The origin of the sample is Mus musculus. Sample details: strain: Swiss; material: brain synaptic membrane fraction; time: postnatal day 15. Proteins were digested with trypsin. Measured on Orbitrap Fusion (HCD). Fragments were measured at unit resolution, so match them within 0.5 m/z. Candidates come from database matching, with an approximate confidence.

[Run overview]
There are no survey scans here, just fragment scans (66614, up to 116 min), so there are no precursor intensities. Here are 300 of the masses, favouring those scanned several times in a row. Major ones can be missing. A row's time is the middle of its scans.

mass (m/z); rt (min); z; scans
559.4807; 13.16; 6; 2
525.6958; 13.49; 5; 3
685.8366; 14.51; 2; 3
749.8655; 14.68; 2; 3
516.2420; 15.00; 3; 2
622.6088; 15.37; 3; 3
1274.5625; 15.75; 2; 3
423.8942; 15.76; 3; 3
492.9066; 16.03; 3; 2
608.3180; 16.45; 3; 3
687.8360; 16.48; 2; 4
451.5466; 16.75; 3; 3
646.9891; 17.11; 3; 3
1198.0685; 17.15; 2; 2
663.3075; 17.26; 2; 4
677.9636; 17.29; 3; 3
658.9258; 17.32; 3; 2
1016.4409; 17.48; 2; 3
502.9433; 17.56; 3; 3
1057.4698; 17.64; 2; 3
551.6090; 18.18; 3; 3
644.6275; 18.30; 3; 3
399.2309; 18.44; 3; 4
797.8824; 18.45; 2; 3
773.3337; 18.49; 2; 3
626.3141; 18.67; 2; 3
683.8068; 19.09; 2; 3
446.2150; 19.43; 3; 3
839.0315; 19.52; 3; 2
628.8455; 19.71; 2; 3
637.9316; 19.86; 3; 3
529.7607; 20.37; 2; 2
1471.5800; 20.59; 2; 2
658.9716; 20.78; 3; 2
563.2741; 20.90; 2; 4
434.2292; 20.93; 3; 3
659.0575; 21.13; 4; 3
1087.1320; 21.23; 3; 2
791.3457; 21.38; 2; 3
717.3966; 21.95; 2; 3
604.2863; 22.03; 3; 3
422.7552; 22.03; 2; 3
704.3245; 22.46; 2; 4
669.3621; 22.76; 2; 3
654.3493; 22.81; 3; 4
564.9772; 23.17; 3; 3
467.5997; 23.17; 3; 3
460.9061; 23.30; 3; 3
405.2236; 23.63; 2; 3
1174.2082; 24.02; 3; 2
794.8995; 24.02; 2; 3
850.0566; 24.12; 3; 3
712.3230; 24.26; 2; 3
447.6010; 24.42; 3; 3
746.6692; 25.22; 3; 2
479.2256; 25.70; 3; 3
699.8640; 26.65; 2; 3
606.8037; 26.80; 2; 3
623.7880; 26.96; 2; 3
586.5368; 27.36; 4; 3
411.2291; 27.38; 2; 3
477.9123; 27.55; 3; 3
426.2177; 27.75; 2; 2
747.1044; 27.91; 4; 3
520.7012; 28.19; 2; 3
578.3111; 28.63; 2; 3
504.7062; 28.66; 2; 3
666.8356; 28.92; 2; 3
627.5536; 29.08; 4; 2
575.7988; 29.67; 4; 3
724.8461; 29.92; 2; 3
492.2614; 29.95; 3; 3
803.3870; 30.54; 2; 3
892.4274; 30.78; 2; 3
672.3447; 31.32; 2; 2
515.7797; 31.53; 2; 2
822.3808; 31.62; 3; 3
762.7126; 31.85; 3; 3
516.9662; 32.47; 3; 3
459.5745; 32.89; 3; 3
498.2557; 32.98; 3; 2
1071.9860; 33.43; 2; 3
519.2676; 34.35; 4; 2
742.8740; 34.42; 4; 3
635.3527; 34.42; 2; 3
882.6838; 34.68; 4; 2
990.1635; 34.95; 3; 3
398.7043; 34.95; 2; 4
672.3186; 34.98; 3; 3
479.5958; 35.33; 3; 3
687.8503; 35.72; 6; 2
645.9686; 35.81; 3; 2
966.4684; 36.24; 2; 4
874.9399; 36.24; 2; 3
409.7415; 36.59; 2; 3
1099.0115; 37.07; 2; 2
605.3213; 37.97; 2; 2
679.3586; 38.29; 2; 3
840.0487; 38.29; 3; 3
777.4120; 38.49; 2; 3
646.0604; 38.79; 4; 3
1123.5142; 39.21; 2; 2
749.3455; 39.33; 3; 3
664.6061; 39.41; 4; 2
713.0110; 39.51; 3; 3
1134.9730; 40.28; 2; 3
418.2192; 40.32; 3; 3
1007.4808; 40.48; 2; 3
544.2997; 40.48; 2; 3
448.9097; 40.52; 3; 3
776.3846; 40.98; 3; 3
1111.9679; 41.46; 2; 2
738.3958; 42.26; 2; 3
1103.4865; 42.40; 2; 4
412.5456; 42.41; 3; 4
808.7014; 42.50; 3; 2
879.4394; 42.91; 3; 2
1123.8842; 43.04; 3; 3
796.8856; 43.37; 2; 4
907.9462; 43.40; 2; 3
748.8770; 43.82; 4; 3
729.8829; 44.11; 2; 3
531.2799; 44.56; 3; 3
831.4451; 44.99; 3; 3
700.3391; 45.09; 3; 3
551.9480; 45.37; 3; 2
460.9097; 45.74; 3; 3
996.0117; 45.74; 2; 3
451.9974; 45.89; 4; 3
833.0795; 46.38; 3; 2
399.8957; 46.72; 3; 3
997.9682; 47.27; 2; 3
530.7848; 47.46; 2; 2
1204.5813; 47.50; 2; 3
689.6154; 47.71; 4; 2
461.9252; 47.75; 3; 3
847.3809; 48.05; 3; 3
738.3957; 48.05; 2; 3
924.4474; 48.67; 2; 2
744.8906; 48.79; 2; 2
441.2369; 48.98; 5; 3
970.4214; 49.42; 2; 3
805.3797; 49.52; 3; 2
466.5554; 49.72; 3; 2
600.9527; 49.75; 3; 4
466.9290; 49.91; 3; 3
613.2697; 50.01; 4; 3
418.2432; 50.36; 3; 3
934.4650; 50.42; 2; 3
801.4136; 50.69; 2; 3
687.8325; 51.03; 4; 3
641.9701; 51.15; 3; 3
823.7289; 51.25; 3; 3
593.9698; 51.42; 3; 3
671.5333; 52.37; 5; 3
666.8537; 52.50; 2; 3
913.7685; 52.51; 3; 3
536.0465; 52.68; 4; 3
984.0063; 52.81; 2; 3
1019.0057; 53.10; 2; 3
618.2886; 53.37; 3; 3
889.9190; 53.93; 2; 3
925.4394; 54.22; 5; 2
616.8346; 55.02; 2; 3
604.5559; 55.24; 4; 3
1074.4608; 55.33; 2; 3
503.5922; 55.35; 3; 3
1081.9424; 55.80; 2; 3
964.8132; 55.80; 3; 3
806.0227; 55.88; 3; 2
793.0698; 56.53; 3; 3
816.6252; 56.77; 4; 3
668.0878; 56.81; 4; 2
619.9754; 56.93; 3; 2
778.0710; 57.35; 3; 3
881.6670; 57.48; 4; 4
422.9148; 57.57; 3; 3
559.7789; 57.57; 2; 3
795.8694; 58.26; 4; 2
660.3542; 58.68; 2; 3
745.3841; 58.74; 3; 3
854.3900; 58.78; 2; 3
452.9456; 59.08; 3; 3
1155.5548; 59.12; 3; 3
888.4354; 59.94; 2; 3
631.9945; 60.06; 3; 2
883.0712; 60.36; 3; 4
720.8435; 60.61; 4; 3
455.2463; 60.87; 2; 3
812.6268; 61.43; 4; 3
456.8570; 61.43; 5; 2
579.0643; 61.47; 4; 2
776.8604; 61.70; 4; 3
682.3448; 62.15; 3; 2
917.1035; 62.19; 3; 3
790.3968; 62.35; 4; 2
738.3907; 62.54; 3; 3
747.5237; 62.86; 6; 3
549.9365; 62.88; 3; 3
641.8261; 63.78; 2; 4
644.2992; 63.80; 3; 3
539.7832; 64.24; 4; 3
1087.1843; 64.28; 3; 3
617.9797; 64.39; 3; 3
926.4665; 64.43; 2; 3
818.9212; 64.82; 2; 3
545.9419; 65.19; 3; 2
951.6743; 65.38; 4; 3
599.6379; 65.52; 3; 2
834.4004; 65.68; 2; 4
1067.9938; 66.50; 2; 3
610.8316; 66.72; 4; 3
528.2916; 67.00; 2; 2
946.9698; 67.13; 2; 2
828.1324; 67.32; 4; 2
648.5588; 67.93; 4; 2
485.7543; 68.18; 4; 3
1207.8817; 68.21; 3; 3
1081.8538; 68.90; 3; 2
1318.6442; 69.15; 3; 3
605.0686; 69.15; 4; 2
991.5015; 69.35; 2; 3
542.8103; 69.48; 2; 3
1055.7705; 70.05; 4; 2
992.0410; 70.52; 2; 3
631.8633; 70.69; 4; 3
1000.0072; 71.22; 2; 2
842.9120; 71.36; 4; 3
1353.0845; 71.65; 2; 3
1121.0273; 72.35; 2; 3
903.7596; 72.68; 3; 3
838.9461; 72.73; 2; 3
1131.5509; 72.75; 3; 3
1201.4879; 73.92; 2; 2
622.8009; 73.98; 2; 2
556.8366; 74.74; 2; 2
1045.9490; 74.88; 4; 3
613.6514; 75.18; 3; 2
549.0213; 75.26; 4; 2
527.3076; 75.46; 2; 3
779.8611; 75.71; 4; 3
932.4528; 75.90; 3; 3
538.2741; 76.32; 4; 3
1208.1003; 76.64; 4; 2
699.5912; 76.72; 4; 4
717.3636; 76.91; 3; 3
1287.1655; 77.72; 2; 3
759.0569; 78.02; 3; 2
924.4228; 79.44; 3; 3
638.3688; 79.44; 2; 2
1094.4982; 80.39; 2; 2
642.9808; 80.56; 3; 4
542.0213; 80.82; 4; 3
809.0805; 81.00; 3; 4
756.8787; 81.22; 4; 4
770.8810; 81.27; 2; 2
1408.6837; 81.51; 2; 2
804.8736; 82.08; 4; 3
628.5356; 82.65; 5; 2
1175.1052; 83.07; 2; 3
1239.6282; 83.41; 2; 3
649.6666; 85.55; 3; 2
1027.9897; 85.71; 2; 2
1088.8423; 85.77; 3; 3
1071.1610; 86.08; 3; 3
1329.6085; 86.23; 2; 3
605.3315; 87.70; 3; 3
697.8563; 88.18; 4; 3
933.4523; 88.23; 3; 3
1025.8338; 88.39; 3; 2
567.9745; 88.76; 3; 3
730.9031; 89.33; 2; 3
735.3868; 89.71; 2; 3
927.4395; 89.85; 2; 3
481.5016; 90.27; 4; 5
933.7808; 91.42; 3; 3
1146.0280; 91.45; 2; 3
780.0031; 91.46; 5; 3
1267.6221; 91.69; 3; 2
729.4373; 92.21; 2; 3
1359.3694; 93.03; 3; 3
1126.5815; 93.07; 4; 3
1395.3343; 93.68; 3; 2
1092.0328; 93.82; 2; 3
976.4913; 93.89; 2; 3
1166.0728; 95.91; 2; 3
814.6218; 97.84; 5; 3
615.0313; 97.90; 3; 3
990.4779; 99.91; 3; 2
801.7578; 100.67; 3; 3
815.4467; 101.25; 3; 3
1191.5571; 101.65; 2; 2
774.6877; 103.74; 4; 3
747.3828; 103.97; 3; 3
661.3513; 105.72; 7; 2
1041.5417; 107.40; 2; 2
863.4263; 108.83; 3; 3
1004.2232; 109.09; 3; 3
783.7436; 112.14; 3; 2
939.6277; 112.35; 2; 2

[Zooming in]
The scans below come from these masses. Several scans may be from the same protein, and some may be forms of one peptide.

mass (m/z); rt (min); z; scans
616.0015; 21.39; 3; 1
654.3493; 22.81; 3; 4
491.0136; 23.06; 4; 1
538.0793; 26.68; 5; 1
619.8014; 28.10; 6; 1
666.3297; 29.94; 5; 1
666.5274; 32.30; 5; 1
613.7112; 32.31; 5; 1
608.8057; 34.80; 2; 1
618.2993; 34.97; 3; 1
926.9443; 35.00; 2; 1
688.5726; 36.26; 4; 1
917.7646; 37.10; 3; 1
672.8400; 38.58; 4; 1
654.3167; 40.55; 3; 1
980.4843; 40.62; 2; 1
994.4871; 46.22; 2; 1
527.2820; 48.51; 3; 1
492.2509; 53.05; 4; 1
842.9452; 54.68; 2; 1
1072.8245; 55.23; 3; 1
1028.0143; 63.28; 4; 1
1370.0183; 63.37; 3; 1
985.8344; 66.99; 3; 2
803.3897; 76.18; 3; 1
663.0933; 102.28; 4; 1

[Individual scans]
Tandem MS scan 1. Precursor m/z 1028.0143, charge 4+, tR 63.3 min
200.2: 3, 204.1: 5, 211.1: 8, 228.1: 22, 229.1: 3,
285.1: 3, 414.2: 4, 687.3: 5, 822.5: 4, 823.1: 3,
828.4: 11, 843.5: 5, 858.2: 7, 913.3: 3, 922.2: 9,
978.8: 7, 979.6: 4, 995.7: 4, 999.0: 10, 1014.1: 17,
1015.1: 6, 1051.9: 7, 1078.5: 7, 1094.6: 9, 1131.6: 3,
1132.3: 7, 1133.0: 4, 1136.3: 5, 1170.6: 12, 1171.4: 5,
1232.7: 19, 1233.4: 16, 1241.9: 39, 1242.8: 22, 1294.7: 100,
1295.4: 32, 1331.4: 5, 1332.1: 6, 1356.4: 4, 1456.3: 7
Assignments: 200.2 (a2+) | 204.1 (y2+) | 211.1 (b2-NH3+) | 228.1 (b2+) | 285.1 (b3+) | 414.2 (b4+) | 828.4 (b8+) | 843.5 (y8+) | 858.2 (y17++) | 922.2 (y18++) | 978.8 (y19++) | 1014.1 (y20++) | 1094.6 (y31+++) | 1170.6 (a11+ or y33+++) | 1232.7 (y35+++ or y24-H2O++) | 1233.4 (b23++) | 1241.9 (y24++) | 1294.7 (y37+++) | 1356.4 (y26++)
Candidate peptides: {"VQGEADDLEIKAQTQPDDQAIQAGSTQGLQEGVLVRDGK picked at isotope +1": 0.45, "VQGEADDLEIKAQTQPDDQ[+0.9840]AIQAGSTQGLQEGVLVRDGK": 0.25, "VQGEADDLEIKAQTQPDDQAIQ[+0.9840]AGSTQGLQEGVLVRDGK": 0.05, "something unlisted": 0.25}

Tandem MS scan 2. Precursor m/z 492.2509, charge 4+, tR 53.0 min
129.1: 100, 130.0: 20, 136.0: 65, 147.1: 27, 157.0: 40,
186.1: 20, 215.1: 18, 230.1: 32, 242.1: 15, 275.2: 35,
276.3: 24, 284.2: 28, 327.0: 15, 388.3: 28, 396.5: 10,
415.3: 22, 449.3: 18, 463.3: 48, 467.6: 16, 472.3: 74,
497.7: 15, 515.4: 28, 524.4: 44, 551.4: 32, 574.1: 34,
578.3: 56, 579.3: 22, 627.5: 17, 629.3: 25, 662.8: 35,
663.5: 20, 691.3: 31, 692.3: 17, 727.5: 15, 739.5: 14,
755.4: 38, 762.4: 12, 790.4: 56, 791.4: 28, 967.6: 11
Assignments: 129.1 (y1-H2O+) | 147.1 (y1+) | 215.1 (b2+) | 242.1 (y2-H2O+) | 284.2 (b3-H2O+) | 415.3 (b4+) | 691.3 (y5+) | 692.3 (y5+ isotope) | 790.4 (y6+) | 791.4 (y6+ isotope)
Candidate peptides: {"TLSLQATSEDEVNMWIK picked at isotope +1": 0.80, "something unlisted": 0.20}

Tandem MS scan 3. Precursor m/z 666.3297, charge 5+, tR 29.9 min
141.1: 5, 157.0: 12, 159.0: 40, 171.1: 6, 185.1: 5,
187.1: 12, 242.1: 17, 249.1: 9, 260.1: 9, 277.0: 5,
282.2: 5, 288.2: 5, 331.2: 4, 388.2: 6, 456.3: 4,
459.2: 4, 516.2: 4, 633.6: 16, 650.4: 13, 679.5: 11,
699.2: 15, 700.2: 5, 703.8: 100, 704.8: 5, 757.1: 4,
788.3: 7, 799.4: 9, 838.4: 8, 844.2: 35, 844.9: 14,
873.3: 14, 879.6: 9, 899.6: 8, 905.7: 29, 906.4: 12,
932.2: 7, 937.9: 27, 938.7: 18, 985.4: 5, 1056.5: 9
Assignments: 159.0 (a2+) | 187.1 (b2+) | 260.1 (a3+) | 288.2 (b3+) | 388.2 (y4+) | 459.2 (y5+) | 650.4 (y13++) | 788.3 (y22+++) | 844.2 (y24+++) | 873.3 (y25+++) | 879.6 (y17++) | 905.7 (y26+++) | 937.9 (y27+++) | 985.4 (y29+++)
Candidate peptides: {"SVTSAAPPSPATTHQHSLEEPSNGIRESAPSGK": 0.90}

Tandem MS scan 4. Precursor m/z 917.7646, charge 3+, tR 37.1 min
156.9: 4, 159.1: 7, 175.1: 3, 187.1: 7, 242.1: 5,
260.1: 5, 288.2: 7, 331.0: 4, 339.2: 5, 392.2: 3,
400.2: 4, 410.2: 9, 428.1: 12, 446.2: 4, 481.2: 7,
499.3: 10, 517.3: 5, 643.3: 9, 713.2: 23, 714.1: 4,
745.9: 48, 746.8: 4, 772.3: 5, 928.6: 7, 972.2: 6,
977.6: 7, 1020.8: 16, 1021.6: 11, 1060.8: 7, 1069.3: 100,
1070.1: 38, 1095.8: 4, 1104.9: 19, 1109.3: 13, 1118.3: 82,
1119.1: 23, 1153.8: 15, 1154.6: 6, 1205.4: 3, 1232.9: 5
Assignments: 159.1 (a2+) | 175.1 (y1+) | 187.1 (b2+) | 260.1 (a3+) | 428.1 (b5-H2O+) | 446.2 (b5+) | 499.3 (b6-H2O+) | 517.3 (b6+) | 643.3 (y6+) | 713.2 (y20-H3PO4+++ or y19+++) | 745.9 (y20+++) | 772.3 (y7+) | 928.6 (y17-H3PO4++) | 972.2 (y18-H3PO4++) | 977.6 (y17++) | 1020.8 (y18++ or y19-H3PO4++) | 1069.3 (y19++ or y20-H3PO4++) | 1104.9 (y21-H3PO4++) | 1109.3 (y20-H2O++) | 1118.3 (y20++) | 1153.8 (y21++)
Candidate peptides: {"SVTSAAPPSPATTHQHS[+79.9663]LEEPSNGIR": 0.70, "SVTSAAPPSPATT[+79.9663]HQHSLEEPSNGIR": 0.10, "SVTSAAPPSPAT[+79.9663]THQHSLEEPSNGIR": 0.05, "SVTSAAPPS[+79.9663]PATTHQHSLEEPSNGIR": 0.05}
The peaks do not settle the modification site.

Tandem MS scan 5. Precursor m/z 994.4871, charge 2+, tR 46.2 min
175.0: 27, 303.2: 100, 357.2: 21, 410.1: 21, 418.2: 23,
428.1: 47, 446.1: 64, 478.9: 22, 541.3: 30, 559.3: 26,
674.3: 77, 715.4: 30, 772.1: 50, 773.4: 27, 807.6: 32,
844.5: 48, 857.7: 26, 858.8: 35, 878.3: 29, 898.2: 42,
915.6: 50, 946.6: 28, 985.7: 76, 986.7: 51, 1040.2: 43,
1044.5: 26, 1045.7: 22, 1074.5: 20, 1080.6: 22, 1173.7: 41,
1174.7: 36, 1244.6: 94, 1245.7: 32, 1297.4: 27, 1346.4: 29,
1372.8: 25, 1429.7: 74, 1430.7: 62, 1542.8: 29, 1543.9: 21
Assignments: 175.0 (y1+) | 303.2 (y2+) | 357.2 (b4-H2O+) | 418.2 (y3+ or a5+) | 428.1 (b5-H2O+) | 446.1 (b5+) | 541.3 (b6-H2O+) | 559.3 (b6+) | 674.3 (y6+) | 715.4 (y14++) | 772.1 (y15++) | 773.4 (y7+) | 807.6 (y16++) | 844.5 (y8+) | 857.7 (y17++) | 915.6 (y9+) | 985.7 (parent-H2O++) | 1044.5 (y10+) | 1173.7 (y11+) | 1174.7 (y11+ isotope) | 1244.6 (y12+) | 1245.7 (y12+ isotope) | 1297.4 (b14-NH3+) | 1372.8 (y13+) | 1429.7 (y14+) | 1430.7 (y14+ isotope) | 1542.8 (y15+) | 1543.9 (y15+ isotope)
Candidate peptides: {"SGETALGQAEEAAVGQADKR": 0.99}

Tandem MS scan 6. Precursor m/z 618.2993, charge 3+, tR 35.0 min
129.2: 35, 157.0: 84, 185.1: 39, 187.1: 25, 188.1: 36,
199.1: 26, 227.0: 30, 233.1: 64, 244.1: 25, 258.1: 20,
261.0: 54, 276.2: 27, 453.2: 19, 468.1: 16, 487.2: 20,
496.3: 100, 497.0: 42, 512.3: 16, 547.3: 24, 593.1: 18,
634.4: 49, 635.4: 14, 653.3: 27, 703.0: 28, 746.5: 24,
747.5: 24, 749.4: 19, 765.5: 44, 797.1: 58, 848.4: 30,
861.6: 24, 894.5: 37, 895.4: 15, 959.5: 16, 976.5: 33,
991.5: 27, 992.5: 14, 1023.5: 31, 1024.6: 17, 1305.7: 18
Assignments: 129.2 (y1-H2O+) | 233.1 (a2+) | 258.1 (y2-H2O+) | 261.0 (b2+) | 276.2 (y2+) | 653.3 (y11++) | 703.0 (y12++) | 746.5 (y13++) | 749.4 (y6+) | 797.1 (y14++) | 848.4 (y7+) | 861.6 (y15++) | 959.5 (y8-NH3+) | 976.5 (y8+) | 1305.7 (y11+)
Candidate peptides: {"METSVSEIQVETKDEK": 0.99}

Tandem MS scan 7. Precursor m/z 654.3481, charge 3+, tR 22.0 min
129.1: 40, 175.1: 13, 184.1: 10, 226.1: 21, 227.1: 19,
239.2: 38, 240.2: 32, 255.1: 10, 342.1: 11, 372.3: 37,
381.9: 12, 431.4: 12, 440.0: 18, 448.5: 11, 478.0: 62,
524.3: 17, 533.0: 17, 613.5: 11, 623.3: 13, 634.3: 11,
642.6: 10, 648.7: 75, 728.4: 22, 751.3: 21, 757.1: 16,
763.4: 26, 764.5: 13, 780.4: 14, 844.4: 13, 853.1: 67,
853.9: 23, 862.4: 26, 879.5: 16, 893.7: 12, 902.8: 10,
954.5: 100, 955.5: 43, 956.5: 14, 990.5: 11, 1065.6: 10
Assignments: 129.1 (y1-H2O+ or b2++) | 226.1 (b4++) | 239.2 (b2-H2O+) | 372.3 (y3+) | 478.0 (y9++) | 533.0 (y10-H2O++) | 613.5 (y6+) | 623.3 (a6+) | 634.3 (b6-NH3+) | 648.7 (parent-H2O+++) | 728.4 (y7+) | 763.4 (b7-NH3+) | 764.5 (b7-NH3+ isotope) | 780.4 (b7+) | 853.1 (y16++) | 862.4 (b8-NH3+) | 879.5 (b8+) | 954.5 (y9+) | 955.5 (y9+ isotope) | 990.5 (b9-NH3+) | 1065.6 (y10-NH3+)
Candidate peptides: {"QKPPEAEVQPEDGALPKK": 0.99}

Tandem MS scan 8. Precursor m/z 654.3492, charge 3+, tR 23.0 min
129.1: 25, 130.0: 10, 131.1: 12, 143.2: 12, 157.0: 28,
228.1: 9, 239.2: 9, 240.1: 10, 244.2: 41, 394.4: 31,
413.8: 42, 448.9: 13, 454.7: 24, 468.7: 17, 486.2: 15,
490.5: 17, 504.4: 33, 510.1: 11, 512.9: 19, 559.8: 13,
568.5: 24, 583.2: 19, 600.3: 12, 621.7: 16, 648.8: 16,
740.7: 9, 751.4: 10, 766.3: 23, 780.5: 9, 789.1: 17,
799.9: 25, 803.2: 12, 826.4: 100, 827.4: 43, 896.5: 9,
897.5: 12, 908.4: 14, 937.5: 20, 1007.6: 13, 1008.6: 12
Assignments: 129.1 (y1-H2O+ or b2++) | 239.2 (b2-H2O+) | 240.1 (b2-NH3+) | 244.2 (y2+) | 413.8 (y8++) | 454.7 (b8++ or b12+++) | 504.4 (b9++) | 568.5 (b10++) | 600.3 (y6+) | 740.7 (y14++) | 789.1 (y15++) | 803.2 (b15++) | 826.4 (y8+) | 827.4 (y8+ isotope) | 937.5 (y9-NH3+) | 1007.6 (b9+)
Candidate peptides: {"KQKPPEAEVQPEDGALPK": 0.99}

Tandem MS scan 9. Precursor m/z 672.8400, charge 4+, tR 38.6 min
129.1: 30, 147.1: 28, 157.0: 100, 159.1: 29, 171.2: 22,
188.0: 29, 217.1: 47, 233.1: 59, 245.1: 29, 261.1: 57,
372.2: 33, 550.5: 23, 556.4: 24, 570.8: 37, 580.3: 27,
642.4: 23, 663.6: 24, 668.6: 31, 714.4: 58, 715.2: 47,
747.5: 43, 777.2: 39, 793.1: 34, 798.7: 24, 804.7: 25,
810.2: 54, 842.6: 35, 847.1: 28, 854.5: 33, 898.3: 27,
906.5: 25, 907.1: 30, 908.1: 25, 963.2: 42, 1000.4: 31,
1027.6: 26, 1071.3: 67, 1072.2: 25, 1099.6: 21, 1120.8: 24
Against scan 6, the neutral mass is about 835.45 Da heavier. Shared peaks include that scan's b2+. Moved by the same mass, divided by the ion's charge: that scan's y11++ to 1071.3 (y20++ here), y12++ to 1120.8 (y21++ here).
Assignments: 129.1 (y1-H2O+) | 147.1 (y1+) | 233.1 (a2+) | 261.1 (b2+) | 372.2 (y3+) | 642.4 (y18+++) | 668.6 (parent-H2O++++) | 714.4 (y20+++) | 747.5 (y21+++) | 793.1 (y15++) | 810.2 (y23+++) | 842.6 (y16++) | 854.5 (y9+) | 906.5 (y17++) | 963.2 (y18++) | 1027.6 (y19++) | 1071.3 (y20++) | 1120.8 (y21++)
Candidate peptides: {"METSVSEIQVETKDEKGPVAASPQK": 0.99}

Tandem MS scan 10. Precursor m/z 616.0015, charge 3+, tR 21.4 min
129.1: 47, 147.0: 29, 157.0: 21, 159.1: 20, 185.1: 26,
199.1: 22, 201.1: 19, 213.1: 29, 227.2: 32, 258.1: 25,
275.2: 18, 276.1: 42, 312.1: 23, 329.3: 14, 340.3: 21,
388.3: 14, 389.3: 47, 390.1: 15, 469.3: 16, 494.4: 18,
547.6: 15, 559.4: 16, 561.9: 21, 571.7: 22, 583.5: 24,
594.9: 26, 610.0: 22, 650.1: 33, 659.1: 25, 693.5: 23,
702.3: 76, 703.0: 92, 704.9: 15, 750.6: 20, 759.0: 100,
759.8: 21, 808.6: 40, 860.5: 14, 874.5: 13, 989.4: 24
Assignments: 129.1 (y1-H2O+) | 147.0 (y1+) | 213.1 (b2-H2O+) | 258.1 (y2-NH3+) | 275.2 (y2+) | 312.1 (b3-H2O+) | 559.4 (y10++) | 594.9 (y11++) | 610.0 (parent-H2O+++) | 659.1 (y12++) | 693.5 (y13-H2O++) | 702.3 (y13++) | 759.0 (y14++) | 808.6 (y15++) | 860.5 (y8+) | 989.4 (y9+)
Candidate peptides: {"ETVLSQAKEGELSQAKK": 0.99}

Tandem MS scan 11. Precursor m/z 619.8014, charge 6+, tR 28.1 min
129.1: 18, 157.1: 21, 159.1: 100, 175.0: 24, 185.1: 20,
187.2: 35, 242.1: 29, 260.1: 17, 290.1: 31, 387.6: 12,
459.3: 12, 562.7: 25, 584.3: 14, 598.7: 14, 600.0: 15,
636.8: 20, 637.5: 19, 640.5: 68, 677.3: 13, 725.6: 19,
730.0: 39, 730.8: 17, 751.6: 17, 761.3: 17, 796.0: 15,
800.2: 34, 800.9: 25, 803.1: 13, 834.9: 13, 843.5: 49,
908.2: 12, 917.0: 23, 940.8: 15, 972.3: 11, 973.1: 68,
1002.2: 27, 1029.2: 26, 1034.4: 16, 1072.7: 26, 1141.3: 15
Compared with scan 3, this peptide measures about 386.15 Da heavier. Recurring here: scan 3's b2+. Moved by the same mass, divided by the ion's charge: that scan's y17++ to 1072.7 (y20++ here), y22+++ to 917.0 (y25+++ here), y25+++ to 1002.2 (y28+++ here), y26+++ to 1034.4 (y29+++ here).
Assignments: 157.1 (y1-H2O+) | 159.1 (a2+) | 175.0 (y1+) | 187.2 (b2+) | 260.1 (a3+) | 290.1 (y2+) | 387.6 (y7++) | 677.3 (y6+) | 751.6 (y14++) | 761.3 (y21+++) | 843.5 (y16++ or y23-H2O+++) | 908.2 (y17++) | 917.0 (y25+++) | 940.8 (y26+++) | 972.3 (y18++) | 1002.2 (y28+++) | 1029.2 (y19++) | 1034.4 (y29+++) | 1072.7 (y20++) | 1141.3 (y21++)
Candidate peptides: {"SVTSAAPPSPATTHQHSLEEPSNGIRESAPSGKDDR": 0.90}

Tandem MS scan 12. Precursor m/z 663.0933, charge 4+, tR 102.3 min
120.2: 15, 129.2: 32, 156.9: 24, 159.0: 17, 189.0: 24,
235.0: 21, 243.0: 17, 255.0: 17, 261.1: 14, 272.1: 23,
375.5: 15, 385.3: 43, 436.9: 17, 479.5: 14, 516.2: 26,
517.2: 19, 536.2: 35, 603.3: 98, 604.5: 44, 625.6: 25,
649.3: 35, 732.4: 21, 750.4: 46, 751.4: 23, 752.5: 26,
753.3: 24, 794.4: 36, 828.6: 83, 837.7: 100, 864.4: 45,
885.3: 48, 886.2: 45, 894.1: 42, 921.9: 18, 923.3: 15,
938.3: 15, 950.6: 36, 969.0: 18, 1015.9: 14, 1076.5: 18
Assignments: 120.2 (immonium F) | 272.1 (y2+) | 385.3 (y3+) | 516.2 (y4+) | 536.2 (b5+) | 603.3 (y5+) | 604.5 (y5+ isotope) | 649.3 (b6+) | 732.4 (y6-H2O+) | 750.4 (y6+) | 751.4 (y6+ isotope) | 794.4 (b14++) | 828.6 (b15-H2O++) | 837.7 (b15++) | 894.1 (b16++) | 950.6 (b17++)
Candidate peptides: {"SVIHVLPDEVEHCQSILFSMLPR": 0.99}

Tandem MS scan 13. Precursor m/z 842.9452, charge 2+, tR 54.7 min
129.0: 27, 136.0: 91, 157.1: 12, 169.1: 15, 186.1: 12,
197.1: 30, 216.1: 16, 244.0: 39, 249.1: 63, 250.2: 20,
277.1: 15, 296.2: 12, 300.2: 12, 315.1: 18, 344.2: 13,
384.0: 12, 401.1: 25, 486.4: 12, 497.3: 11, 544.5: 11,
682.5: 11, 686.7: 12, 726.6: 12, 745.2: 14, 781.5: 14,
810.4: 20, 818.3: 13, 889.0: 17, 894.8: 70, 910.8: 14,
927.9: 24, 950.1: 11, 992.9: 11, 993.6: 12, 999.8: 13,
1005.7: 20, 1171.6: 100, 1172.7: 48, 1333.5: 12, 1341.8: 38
Assignments: 129.0 (y1-H2O+) | 216.1 (b2+) | 300.2 (y3-NH3+) | 344.2 (b3+) | 384.0 (b4-NH3+) | 401.1 (b4+) | 486.4 (a5+) | 497.3 (b5-NH3+) | 726.6 (y15-H2O++) | 1171.6 (y12+) | 1172.7 (y12+ isotope) | 1341.8 (y14+)
Candidate peptides: {"TNQGIPELNASSVGVAK": 0.75, "something unlisted": 0.25}

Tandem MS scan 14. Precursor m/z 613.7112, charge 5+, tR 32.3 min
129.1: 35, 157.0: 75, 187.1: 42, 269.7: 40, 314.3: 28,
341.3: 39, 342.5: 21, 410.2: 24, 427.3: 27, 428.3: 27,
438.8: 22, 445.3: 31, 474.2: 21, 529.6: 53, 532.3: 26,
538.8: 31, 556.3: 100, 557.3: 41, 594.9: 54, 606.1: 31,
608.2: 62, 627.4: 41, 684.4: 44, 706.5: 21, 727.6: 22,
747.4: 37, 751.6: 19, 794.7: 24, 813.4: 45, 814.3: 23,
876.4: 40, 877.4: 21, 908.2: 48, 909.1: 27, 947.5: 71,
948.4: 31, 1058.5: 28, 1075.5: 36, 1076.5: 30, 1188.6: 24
Assignments: 129.1 (a1+ or y1-H2O+) | 187.1 (y2-NH3+) | 314.3 (b6++) | 341.3 (b3+) | 410.2 (b4-H2O+) | 428.3 (b4+) | 438.8 (y8++) | 474.2 (y9++) | 532.3 (y5+) | 556.3 (b5+) | 557.3 (b5+ isotope) | 594.9 (y11++) | 627.4 (b6+) | 684.4 (b7+) | 747.4 (y7+) | 751.6 (y22+++) | 813.4 (b8+ or y24+++) | 876.4 (y8+) | 877.4 (y8+ isotope) | 908.2 (y17++) | 947.5 (y9+) | 948.4 (y9+ isotope) | 1058.5 (y10-NH3+) | 1075.5 (y10+) | 1076.5 (y10+ isotope) | 1188.6 (y11+)
Candidate peptides: {"RALSQAGEATAGHPEEATVIQAESQAKEGK": 0.99}

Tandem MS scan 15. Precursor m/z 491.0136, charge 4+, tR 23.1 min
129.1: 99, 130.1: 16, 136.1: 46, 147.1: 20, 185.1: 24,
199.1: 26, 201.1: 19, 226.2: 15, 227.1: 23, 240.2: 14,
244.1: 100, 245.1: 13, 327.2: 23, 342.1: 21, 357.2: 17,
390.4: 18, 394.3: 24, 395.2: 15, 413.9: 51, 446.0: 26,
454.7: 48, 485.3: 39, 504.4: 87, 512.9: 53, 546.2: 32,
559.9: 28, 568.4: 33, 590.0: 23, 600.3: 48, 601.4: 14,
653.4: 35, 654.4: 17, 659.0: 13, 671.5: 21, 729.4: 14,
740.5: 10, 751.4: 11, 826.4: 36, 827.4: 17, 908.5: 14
Same neutral mass as scan 8, in a different charge state and at about the same time. Shared peaks include scan 8's b9++, b10++, y2+, y6+, y8+, y8++ and y14++.
Assignments: 129.1 (y1-H2O+ or b2++) | 147.1 (y1+) | 226.2 (y2-H2O+) | 227.1 (y2-NH3+) | 240.2 (b2-NH3+) | 244.1 (y2+) | 357.2 (y3+) | 390.4 (b7++) | 413.9 (y8++) | 454.7 (b8++ or b12+++) | 485.3 (y5+) | 504.4 (b9++) | 568.4 (b10++) | 600.3 (y6+) | 601.4 (y6+ isotope) | 729.4 (y7+) | 740.5 (y14++) | 751.4 (a7+) | 826.4 (y8+) | 827.4 (y8+ isotope) | 908.5 (b8+)
Candidate peptides: {"KQKPPEAEVQPEDGALPK": 0.99}

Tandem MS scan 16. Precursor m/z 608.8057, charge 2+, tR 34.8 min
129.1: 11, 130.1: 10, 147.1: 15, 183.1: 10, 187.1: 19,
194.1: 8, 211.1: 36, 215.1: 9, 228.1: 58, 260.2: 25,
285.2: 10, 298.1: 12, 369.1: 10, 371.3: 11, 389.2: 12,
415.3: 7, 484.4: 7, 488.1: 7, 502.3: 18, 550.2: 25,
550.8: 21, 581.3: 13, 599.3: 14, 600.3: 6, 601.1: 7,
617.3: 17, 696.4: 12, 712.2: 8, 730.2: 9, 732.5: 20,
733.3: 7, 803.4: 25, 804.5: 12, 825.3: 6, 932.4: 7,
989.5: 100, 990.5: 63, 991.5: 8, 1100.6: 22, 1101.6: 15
Assignments: 129.1 (y1-H2O+) | 147.1 (y1+) | 211.1 (b2-NH3+) | 228.1 (b2+) | 260.2 (y2+) | 285.2 (b3+) | 371.3 (y3-H2O+) | 389.2 (y3+) | 484.4 (y4-H2O+) | 502.3 (y4+) | 599.3 (y5-H2O+) | 617.3 (y5+) | 732.5 (y6+) | 733.3 (y6+ isotope) | 803.4 (y7+) | 804.5 (y7+ isotope) | 932.4 (y8+) | 989.5 (y9+) | 990.5 (y9+ isotope)
Candidate peptides: {"VQGEADDLEIK": 0.99}

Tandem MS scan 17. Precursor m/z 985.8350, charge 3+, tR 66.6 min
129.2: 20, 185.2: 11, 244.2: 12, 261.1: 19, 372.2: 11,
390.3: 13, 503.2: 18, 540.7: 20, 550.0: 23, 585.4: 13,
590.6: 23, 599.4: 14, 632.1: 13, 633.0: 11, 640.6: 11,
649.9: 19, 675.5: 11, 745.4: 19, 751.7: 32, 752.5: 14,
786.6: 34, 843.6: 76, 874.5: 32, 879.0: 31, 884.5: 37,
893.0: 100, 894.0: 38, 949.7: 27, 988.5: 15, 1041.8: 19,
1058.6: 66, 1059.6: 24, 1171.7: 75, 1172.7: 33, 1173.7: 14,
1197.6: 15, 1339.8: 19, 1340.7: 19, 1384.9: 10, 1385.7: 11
Assignments: 129.2 (y1-H2O+) | 244.2 (y2-NH3+) | 261.1 (y2+) | 372.2 (y3-H2O+) | 390.3 (y3+) | 503.2 (y4+) | 550.0 (b10++) | 599.4 (b11++) | 649.9 (b12++) | 745.4 (y6+) | 786.6 (b15++) | 843.6 (b16++) | 874.5 (y7+) | 893.0 (b17++) | 949.7 (b18++) | 1041.8 (b20++) | 1058.6 (y9+) | 1059.6 (y9+ isotope) | 1171.7 (y10+) | 1172.7 (y10+ isotope) | 1197.6 (b11+) | 1384.9 (y12+) | 1385.7 (b13+)
Candidate peptides: {"KSQESHISNSVTSGENVIAIELELENK": 0.99}

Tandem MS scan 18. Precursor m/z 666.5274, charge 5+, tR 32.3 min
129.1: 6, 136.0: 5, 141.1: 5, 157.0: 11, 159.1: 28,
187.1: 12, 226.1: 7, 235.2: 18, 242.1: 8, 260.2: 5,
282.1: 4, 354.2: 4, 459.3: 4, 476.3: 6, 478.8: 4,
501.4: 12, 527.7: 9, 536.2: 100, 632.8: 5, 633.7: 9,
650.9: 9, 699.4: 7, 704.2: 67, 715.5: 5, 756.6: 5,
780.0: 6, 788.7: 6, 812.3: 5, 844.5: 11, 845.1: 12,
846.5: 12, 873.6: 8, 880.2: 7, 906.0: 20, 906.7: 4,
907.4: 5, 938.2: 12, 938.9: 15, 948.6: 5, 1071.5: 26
Compared with scan 3, this peptide measures about 0.99 Da heavier. The peaks in common include that scan's b2+, y5+, y22+++, y24+++, y25+++, y26+++ and y27+++.
Assignments: 129.1 (y1-H2O+) | 159.1 (a2+) | 187.1 (b2+) | 260.2 (a3+) | 459.3 (y5+) | 501.4 (y10++) | 632.8 (y18+++) | 650.9 (y13++) | 780.0 (y15++) | 788.7 (y22+++) | 812.3 (y23+++) | 844.5 (y24+++) | 873.6 (y25+++) | 880.2 (y17++) | 906.0 (y26+++) | 938.2 (y27+++)
Candidate peptides: {"SVTSAAPPSPATTHQHSLEEPSN[+0.9840]GIRESAPSGK": 0.80, "something unlisted": 0.20}

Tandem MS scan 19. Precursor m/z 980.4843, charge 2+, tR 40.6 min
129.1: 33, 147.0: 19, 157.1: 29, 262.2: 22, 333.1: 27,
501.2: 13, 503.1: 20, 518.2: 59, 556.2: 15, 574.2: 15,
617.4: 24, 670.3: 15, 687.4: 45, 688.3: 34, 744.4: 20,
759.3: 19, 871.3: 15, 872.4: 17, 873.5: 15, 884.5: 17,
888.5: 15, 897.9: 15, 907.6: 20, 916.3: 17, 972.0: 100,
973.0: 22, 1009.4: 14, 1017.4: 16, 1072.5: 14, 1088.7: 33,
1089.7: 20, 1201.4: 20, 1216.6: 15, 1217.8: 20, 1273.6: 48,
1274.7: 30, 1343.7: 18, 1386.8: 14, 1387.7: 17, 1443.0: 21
Assignments: 129.1 (y1-H2O+) | 147.0 (y1+) | 262.2 (y2+) | 333.1 (y3+) | 501.2 (y5-NH3+) | 503.1 (b5+) | 518.2 (y5+) | 556.2 (b6-H2O+) | 574.2 (b6+) | 617.4 (y6+) | 670.3 (b7-NH3+ or y7-H2O+) | 687.4 (b7+) | 744.4 (b8+) | 759.3 (y8+) | 871.3 (y9-NH3+) | 872.4 (b9+) | 888.5 (y9+) | 907.6 (b19++ or y19-H2O++) | 916.3 (y19++) | 1017.4 (y10+) | 1072.5 (b11+) | 1088.7 (y11+) | 1089.7 (y11+ isotope) | 1201.4 (b12+) | 1216.6 (y12+) | 1273.6 (y13+) | 1274.7 (y13+ isotope) | 1343.7 (b14+) | 1386.8 (y14+)
Candidate peptides: {"KSGETALGQAEEAAVGQADK": 0.99}

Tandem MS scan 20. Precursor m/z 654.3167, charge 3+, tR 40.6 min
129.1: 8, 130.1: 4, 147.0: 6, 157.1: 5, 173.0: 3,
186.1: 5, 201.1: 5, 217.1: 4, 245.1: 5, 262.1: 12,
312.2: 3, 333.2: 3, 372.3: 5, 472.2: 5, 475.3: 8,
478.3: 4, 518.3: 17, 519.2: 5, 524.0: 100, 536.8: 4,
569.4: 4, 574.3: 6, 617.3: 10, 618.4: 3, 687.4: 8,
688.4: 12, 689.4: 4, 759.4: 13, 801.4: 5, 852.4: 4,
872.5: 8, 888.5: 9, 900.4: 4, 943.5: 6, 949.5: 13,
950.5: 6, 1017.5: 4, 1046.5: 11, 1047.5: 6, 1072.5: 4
Assignments: 129.1 (y1-H2O+) | 147.0 (y1+) | 262.1 (y2+) | 333.2 (y3+) | 472.2 (b10++) | 475.3 (a5+) | 518.3 (y5+) | 519.2 (y5+ isotope) | 536.8 (b11++) | 574.3 (b6+) | 617.3 (y6+) | 618.4 (y6+ isotope) | 687.4 (b7+) | 688.4 (y7+) | 689.4 (y7+ isotope) | 759.4 (y8+) | 872.5 (b9+) | 888.5 (y9+) | 943.5 (b10+) | 1017.5 (y10+) | 1072.5 (b11+)
Candidate peptides: {"KSGETALGQAEEAAVGQADK picked at isotope +1": 0.90}

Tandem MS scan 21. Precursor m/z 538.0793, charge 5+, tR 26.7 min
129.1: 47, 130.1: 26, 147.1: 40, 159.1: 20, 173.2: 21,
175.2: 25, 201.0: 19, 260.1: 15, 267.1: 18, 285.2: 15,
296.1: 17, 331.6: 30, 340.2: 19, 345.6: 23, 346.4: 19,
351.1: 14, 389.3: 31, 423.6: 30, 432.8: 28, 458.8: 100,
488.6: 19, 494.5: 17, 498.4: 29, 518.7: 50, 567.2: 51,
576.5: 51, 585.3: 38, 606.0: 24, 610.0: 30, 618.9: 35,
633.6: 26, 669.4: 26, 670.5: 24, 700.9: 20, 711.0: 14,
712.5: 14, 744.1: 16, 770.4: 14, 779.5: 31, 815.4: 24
Assignments: 129.1 (y1-H2O+) | 147.1 (y1+) | 159.1 (a2+) | 389.3 (b7++) | 432.8 (b8++) | 498.4 (b9++) | 518.7 (y10++) | 585.3 (b11++) | 618.9 (y12++) | 669.4 (b13++) | 711.0 (y14++) | 770.4 (y8+)
Candidate peptides: {"SVRPIHSSMSSPAISIHEVGHTGATK": 0.90}

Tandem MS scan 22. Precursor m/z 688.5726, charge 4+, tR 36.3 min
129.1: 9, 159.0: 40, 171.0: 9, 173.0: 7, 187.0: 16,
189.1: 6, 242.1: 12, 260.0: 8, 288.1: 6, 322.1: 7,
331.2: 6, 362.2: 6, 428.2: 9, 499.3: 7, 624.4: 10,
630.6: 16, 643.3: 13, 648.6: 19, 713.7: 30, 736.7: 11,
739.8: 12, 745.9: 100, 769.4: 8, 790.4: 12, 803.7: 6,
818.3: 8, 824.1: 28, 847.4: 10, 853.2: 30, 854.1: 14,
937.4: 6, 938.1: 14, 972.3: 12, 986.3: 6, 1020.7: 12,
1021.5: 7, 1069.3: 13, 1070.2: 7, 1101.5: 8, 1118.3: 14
Against scan 3, the neutral mass is about 576.35 Da lighter. The peaks in common include scan 3's b2+. Shifted by that mass, divided by the ion's charge: that scan's y26+++ to 713.7 (y19+++ here), y27+++ to 745.9 (y20+++ here).
Assignments: 159.0 (a2+) | 173.0 (y3++) | 187.0 (b2+) | 260.0 (a3+) | 322.1 (y6++) | 428.2 (b5-H2O+) | 499.3 (b6-H2O+) | 643.3 (y6+) | 713.7 (y19+++) | 745.9 (y20+++) | 769.4 (y21+++) | 853.2 (y15++) | 937.4 (y17++) | 972.3 (y18-H3PO4++) | 1020.7 (y19-H3PO4++ or y18++) | 1069.3 (y20-H3PO4++ or y19++) | 1101.5 (y10+) | 1118.3 (y20++)
Candidate peptides: {"SVTSAAPPS[+79.9663]PATTHQHSLEEPSNGIR": 0.80, "something unlisted": 0.20}

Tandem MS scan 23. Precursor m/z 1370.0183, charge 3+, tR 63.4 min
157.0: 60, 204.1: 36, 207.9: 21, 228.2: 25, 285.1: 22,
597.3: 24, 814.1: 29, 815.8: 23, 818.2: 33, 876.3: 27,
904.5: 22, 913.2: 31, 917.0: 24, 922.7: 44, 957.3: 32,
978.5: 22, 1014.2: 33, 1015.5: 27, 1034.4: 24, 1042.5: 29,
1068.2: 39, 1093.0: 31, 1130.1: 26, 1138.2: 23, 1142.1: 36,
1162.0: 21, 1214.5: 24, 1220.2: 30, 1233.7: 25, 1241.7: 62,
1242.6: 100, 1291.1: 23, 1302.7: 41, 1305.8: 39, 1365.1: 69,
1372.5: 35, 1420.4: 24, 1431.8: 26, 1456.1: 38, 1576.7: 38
Assignments: 204.1 (y2+) | 207.9 (b4++) | 228.2 (b2+) | 285.1 (b3+) | 814.1 (b15++) | 957.3 (b9+) | 978.5 (y19++) | 1014.2 (y20++) | 1042.5 (a10+) | 1068.2 (b20-H2O++) | 1241.7 (y24++) | 1302.7 (b37+++) | 1305.8 (y25++) | 1420.4 (y27++) | 1456.1 (y28++) | 1576.7 (y30++)
Candidate peptides: {"VQGEADDLEIKAQTQPDDQAIQAGSTQGLQEGVLVRDGK": 0.90}

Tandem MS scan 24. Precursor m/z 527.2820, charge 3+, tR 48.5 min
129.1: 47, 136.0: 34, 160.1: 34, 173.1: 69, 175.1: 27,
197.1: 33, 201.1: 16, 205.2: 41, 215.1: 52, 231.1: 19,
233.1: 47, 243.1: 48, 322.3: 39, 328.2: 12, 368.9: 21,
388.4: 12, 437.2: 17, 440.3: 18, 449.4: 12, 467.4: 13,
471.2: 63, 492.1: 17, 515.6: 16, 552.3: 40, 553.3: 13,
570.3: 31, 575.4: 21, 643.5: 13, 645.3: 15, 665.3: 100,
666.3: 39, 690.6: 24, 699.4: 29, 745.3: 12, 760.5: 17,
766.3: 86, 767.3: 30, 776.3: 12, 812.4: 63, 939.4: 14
Assignments: no ion series assigned
Candidate peptides: unknown

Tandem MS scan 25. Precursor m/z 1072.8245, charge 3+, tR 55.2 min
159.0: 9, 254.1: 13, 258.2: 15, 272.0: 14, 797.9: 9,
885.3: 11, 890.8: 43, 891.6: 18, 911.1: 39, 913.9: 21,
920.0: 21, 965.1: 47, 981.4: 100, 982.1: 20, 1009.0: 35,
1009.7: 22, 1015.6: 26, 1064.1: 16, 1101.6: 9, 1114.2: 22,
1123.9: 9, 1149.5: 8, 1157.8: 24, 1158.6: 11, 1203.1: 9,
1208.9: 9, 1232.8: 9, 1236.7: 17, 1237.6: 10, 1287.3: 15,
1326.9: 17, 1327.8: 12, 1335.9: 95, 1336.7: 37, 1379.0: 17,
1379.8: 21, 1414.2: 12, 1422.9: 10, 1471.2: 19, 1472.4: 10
Assignments: 159.0 (immonium W) | 258.2 (b3-H2O+) | 797.9 (y13++) | 890.8 (y15++ or y25+++) | 920.0 (y26+++) | 965.1 (b21++) | 981.4 (y28+++) | 1009.0 (y29-H2O+++) | 1101.6 (y9+) | 1114.2 (y20++) | 1157.8 (y21++) | 1236.7 (y23++) | 1287.3 (y24++) | 1335.9 (y25++) | 1379.0 (y26++) | 1422.9 (y27++) | 1471.2 (y28++)
Candidate peptides: {"SSTPSSPTGTSSTDSGGQHLGWGEQQGQWLR": 0.90}

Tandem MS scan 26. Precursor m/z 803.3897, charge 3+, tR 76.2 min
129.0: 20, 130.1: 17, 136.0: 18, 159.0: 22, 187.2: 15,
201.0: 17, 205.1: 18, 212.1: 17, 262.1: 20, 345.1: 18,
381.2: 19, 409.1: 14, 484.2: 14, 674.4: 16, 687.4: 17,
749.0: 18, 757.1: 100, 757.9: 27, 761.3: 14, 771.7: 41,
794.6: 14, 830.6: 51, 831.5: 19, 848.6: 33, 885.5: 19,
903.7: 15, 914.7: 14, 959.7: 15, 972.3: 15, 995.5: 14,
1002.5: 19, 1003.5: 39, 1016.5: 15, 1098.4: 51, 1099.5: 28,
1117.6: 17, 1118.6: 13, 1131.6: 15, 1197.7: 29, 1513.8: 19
Assignments: 129.0 (y1-H2O+) | 159.0 (b2+) | 212.1 (b3-H2O+) | 345.1 (b4+) | 484.2 (y4+) | 757.1 (y14++) | 830.6 (y15++) | 885.5 (y8+) | 1016.5 (y9+) | 1117.6 (y10+) | 1118.6 (y10+ isotope) | 1131.6 (b21++)
Candidate peptides: {"ASADEQFFPLGQTMSNSLHSIK": 0.90}

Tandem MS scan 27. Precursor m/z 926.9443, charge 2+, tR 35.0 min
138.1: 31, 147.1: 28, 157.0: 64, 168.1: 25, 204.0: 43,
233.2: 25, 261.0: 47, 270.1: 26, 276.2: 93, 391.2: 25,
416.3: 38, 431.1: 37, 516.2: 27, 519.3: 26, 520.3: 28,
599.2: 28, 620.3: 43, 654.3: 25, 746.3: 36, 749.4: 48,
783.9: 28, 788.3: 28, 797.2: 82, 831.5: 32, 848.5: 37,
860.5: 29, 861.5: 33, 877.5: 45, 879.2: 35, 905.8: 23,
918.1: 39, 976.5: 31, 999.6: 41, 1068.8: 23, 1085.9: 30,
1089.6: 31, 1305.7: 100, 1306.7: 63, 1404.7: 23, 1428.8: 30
Same neutral mass as scan 6, at another charge and at about the same time. Shared peaks include that scan's b2+, y2+, y6+, y7+, y8+, y11+, y14++ and y15++.
Assignments: 147.1 (y1+) | 233.2 (a2+) | 261.0 (b2+) | 276.2 (y2+) | 391.2 (y3+) | 431.1 (b4-H2O+) | 519.3 (y4+) | 520.3 (a5+) | 620.3 (y5+) | 746.3 (b7-H2O+ or y13++) | 749.4 (y6+) | 797.2 (y14++) | 848.5 (y7+) | 861.5 (y15++) | 877.5 (b8+) | 918.1 (parent-H2O++) | 976.5 (y8+) | 1089.6 (y9+) | 1305.7 (y11+) | 1306.7 (y11+ isotope) | 1404.7 (y12+)
Candidate peptides: {"METSVSEIQVETKDEK": 0.99}

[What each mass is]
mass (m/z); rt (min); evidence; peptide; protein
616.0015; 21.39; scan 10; ETVLSQAKEGELSQAKK; Akap5
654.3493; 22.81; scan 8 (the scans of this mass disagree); KQKPPEAEVQPEDGALPK; Akap5
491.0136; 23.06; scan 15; KQKPPEAEVQPEDGALPK; Akap5
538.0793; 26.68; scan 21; SVRPIHSSMSSPAISIHEVGHTGATK; Phka2
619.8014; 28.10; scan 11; SVTSAAPPSPATTHQHSLEEPSNGIRESAPSGKDDR; Akap5
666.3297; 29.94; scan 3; SVTSAAPPSPATTHQHSLEEPSNGIRESAPSGK; Akap5
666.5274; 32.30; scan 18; SVTSAAPPSPATTHQHSLEEPSN[+0.9840]GIRESAPSGK (uncertain); Akap5, if the peptide is right
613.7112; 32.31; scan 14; RALSQAGEATAGHPEEATVIQAESQAKEGK; Akap5
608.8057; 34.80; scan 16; VQGEADDLEIK; Akap5
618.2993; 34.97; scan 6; METSVSEIQVETKDEK; Akap5
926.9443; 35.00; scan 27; METSVSEIQVETKDEK; Akap5
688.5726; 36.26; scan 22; SVTSAAPPS[+79.9663]PATTHQHSLEEPSNGIR (uncertain); Akap5, if the peptide is right
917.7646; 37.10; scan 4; SVTSAAPPSPATTHQHS[+79.9663]LEEPSNGIR (site uncertain); Akap5
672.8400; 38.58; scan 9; METSVSEIQVETKDEKGPVAASPQK; Akap5
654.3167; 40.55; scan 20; KSGETALGQAEEAAVGQADK picked at isotope +1; Akap5
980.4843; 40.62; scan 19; KSGETALGQAEEAAVGQADK; Akap5
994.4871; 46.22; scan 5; SGETALGQAEEAAVGQADKR; Akap5
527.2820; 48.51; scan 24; unassigned; -
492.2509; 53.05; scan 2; TLSLQATSEDEVNMWIK picked at isotope +1 (uncertain); -
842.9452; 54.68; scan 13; TNQGIPELNASSVGVAK (uncertain); Phka2, if the peptide is right
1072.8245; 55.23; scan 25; SSTPSSPTGTSSTDSGGQHLGWGEQQGQWLR; Phka2
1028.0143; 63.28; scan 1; VQGEADDLEIKAQTQPDDQAIQAGSTQGLQEGVLVRDGK picked at isotope +1 (only a guess); Akap5, if the peptide is right
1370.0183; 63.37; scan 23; VQGEADDLEIKAQTQPDDQAIQAGSTQGLQEGVLVRDGK; Akap5
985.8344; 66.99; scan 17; KSQESHISNSVTSGENVIAIELELENK; Akap5
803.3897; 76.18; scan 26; ASADEQFFPLGQTMSNSLHSIK; Phka2
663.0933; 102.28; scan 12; SVIHVLPDEVEHCQSILFSMLPR; Phka2

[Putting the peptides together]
- Scans 3, 4, 5, 6, 7, 8, 9, 10, 11, 14, 15, 16, 17, 19, 20, 23 and 27: 14 peptides of A-kinase anchor protein 5 (Akap5, D3YVF0). These scans cover residues 1-25, 95-113, 147-212, 254-289, 298-347 and 361-377 of its 745 residues. Scans 1, 18 and 22 may belong here too.
- Scans 12, 21, 25 and 26: 4 peptides of Phosphorylase b kinase regulatory subunit alpha, liver isoform (Phka2, Q8BWJ3). These scans cover residues 226-248, 969-994, 1014-1035 and 1039-1069 of its 1235 residues. Scan 13 may belong here too.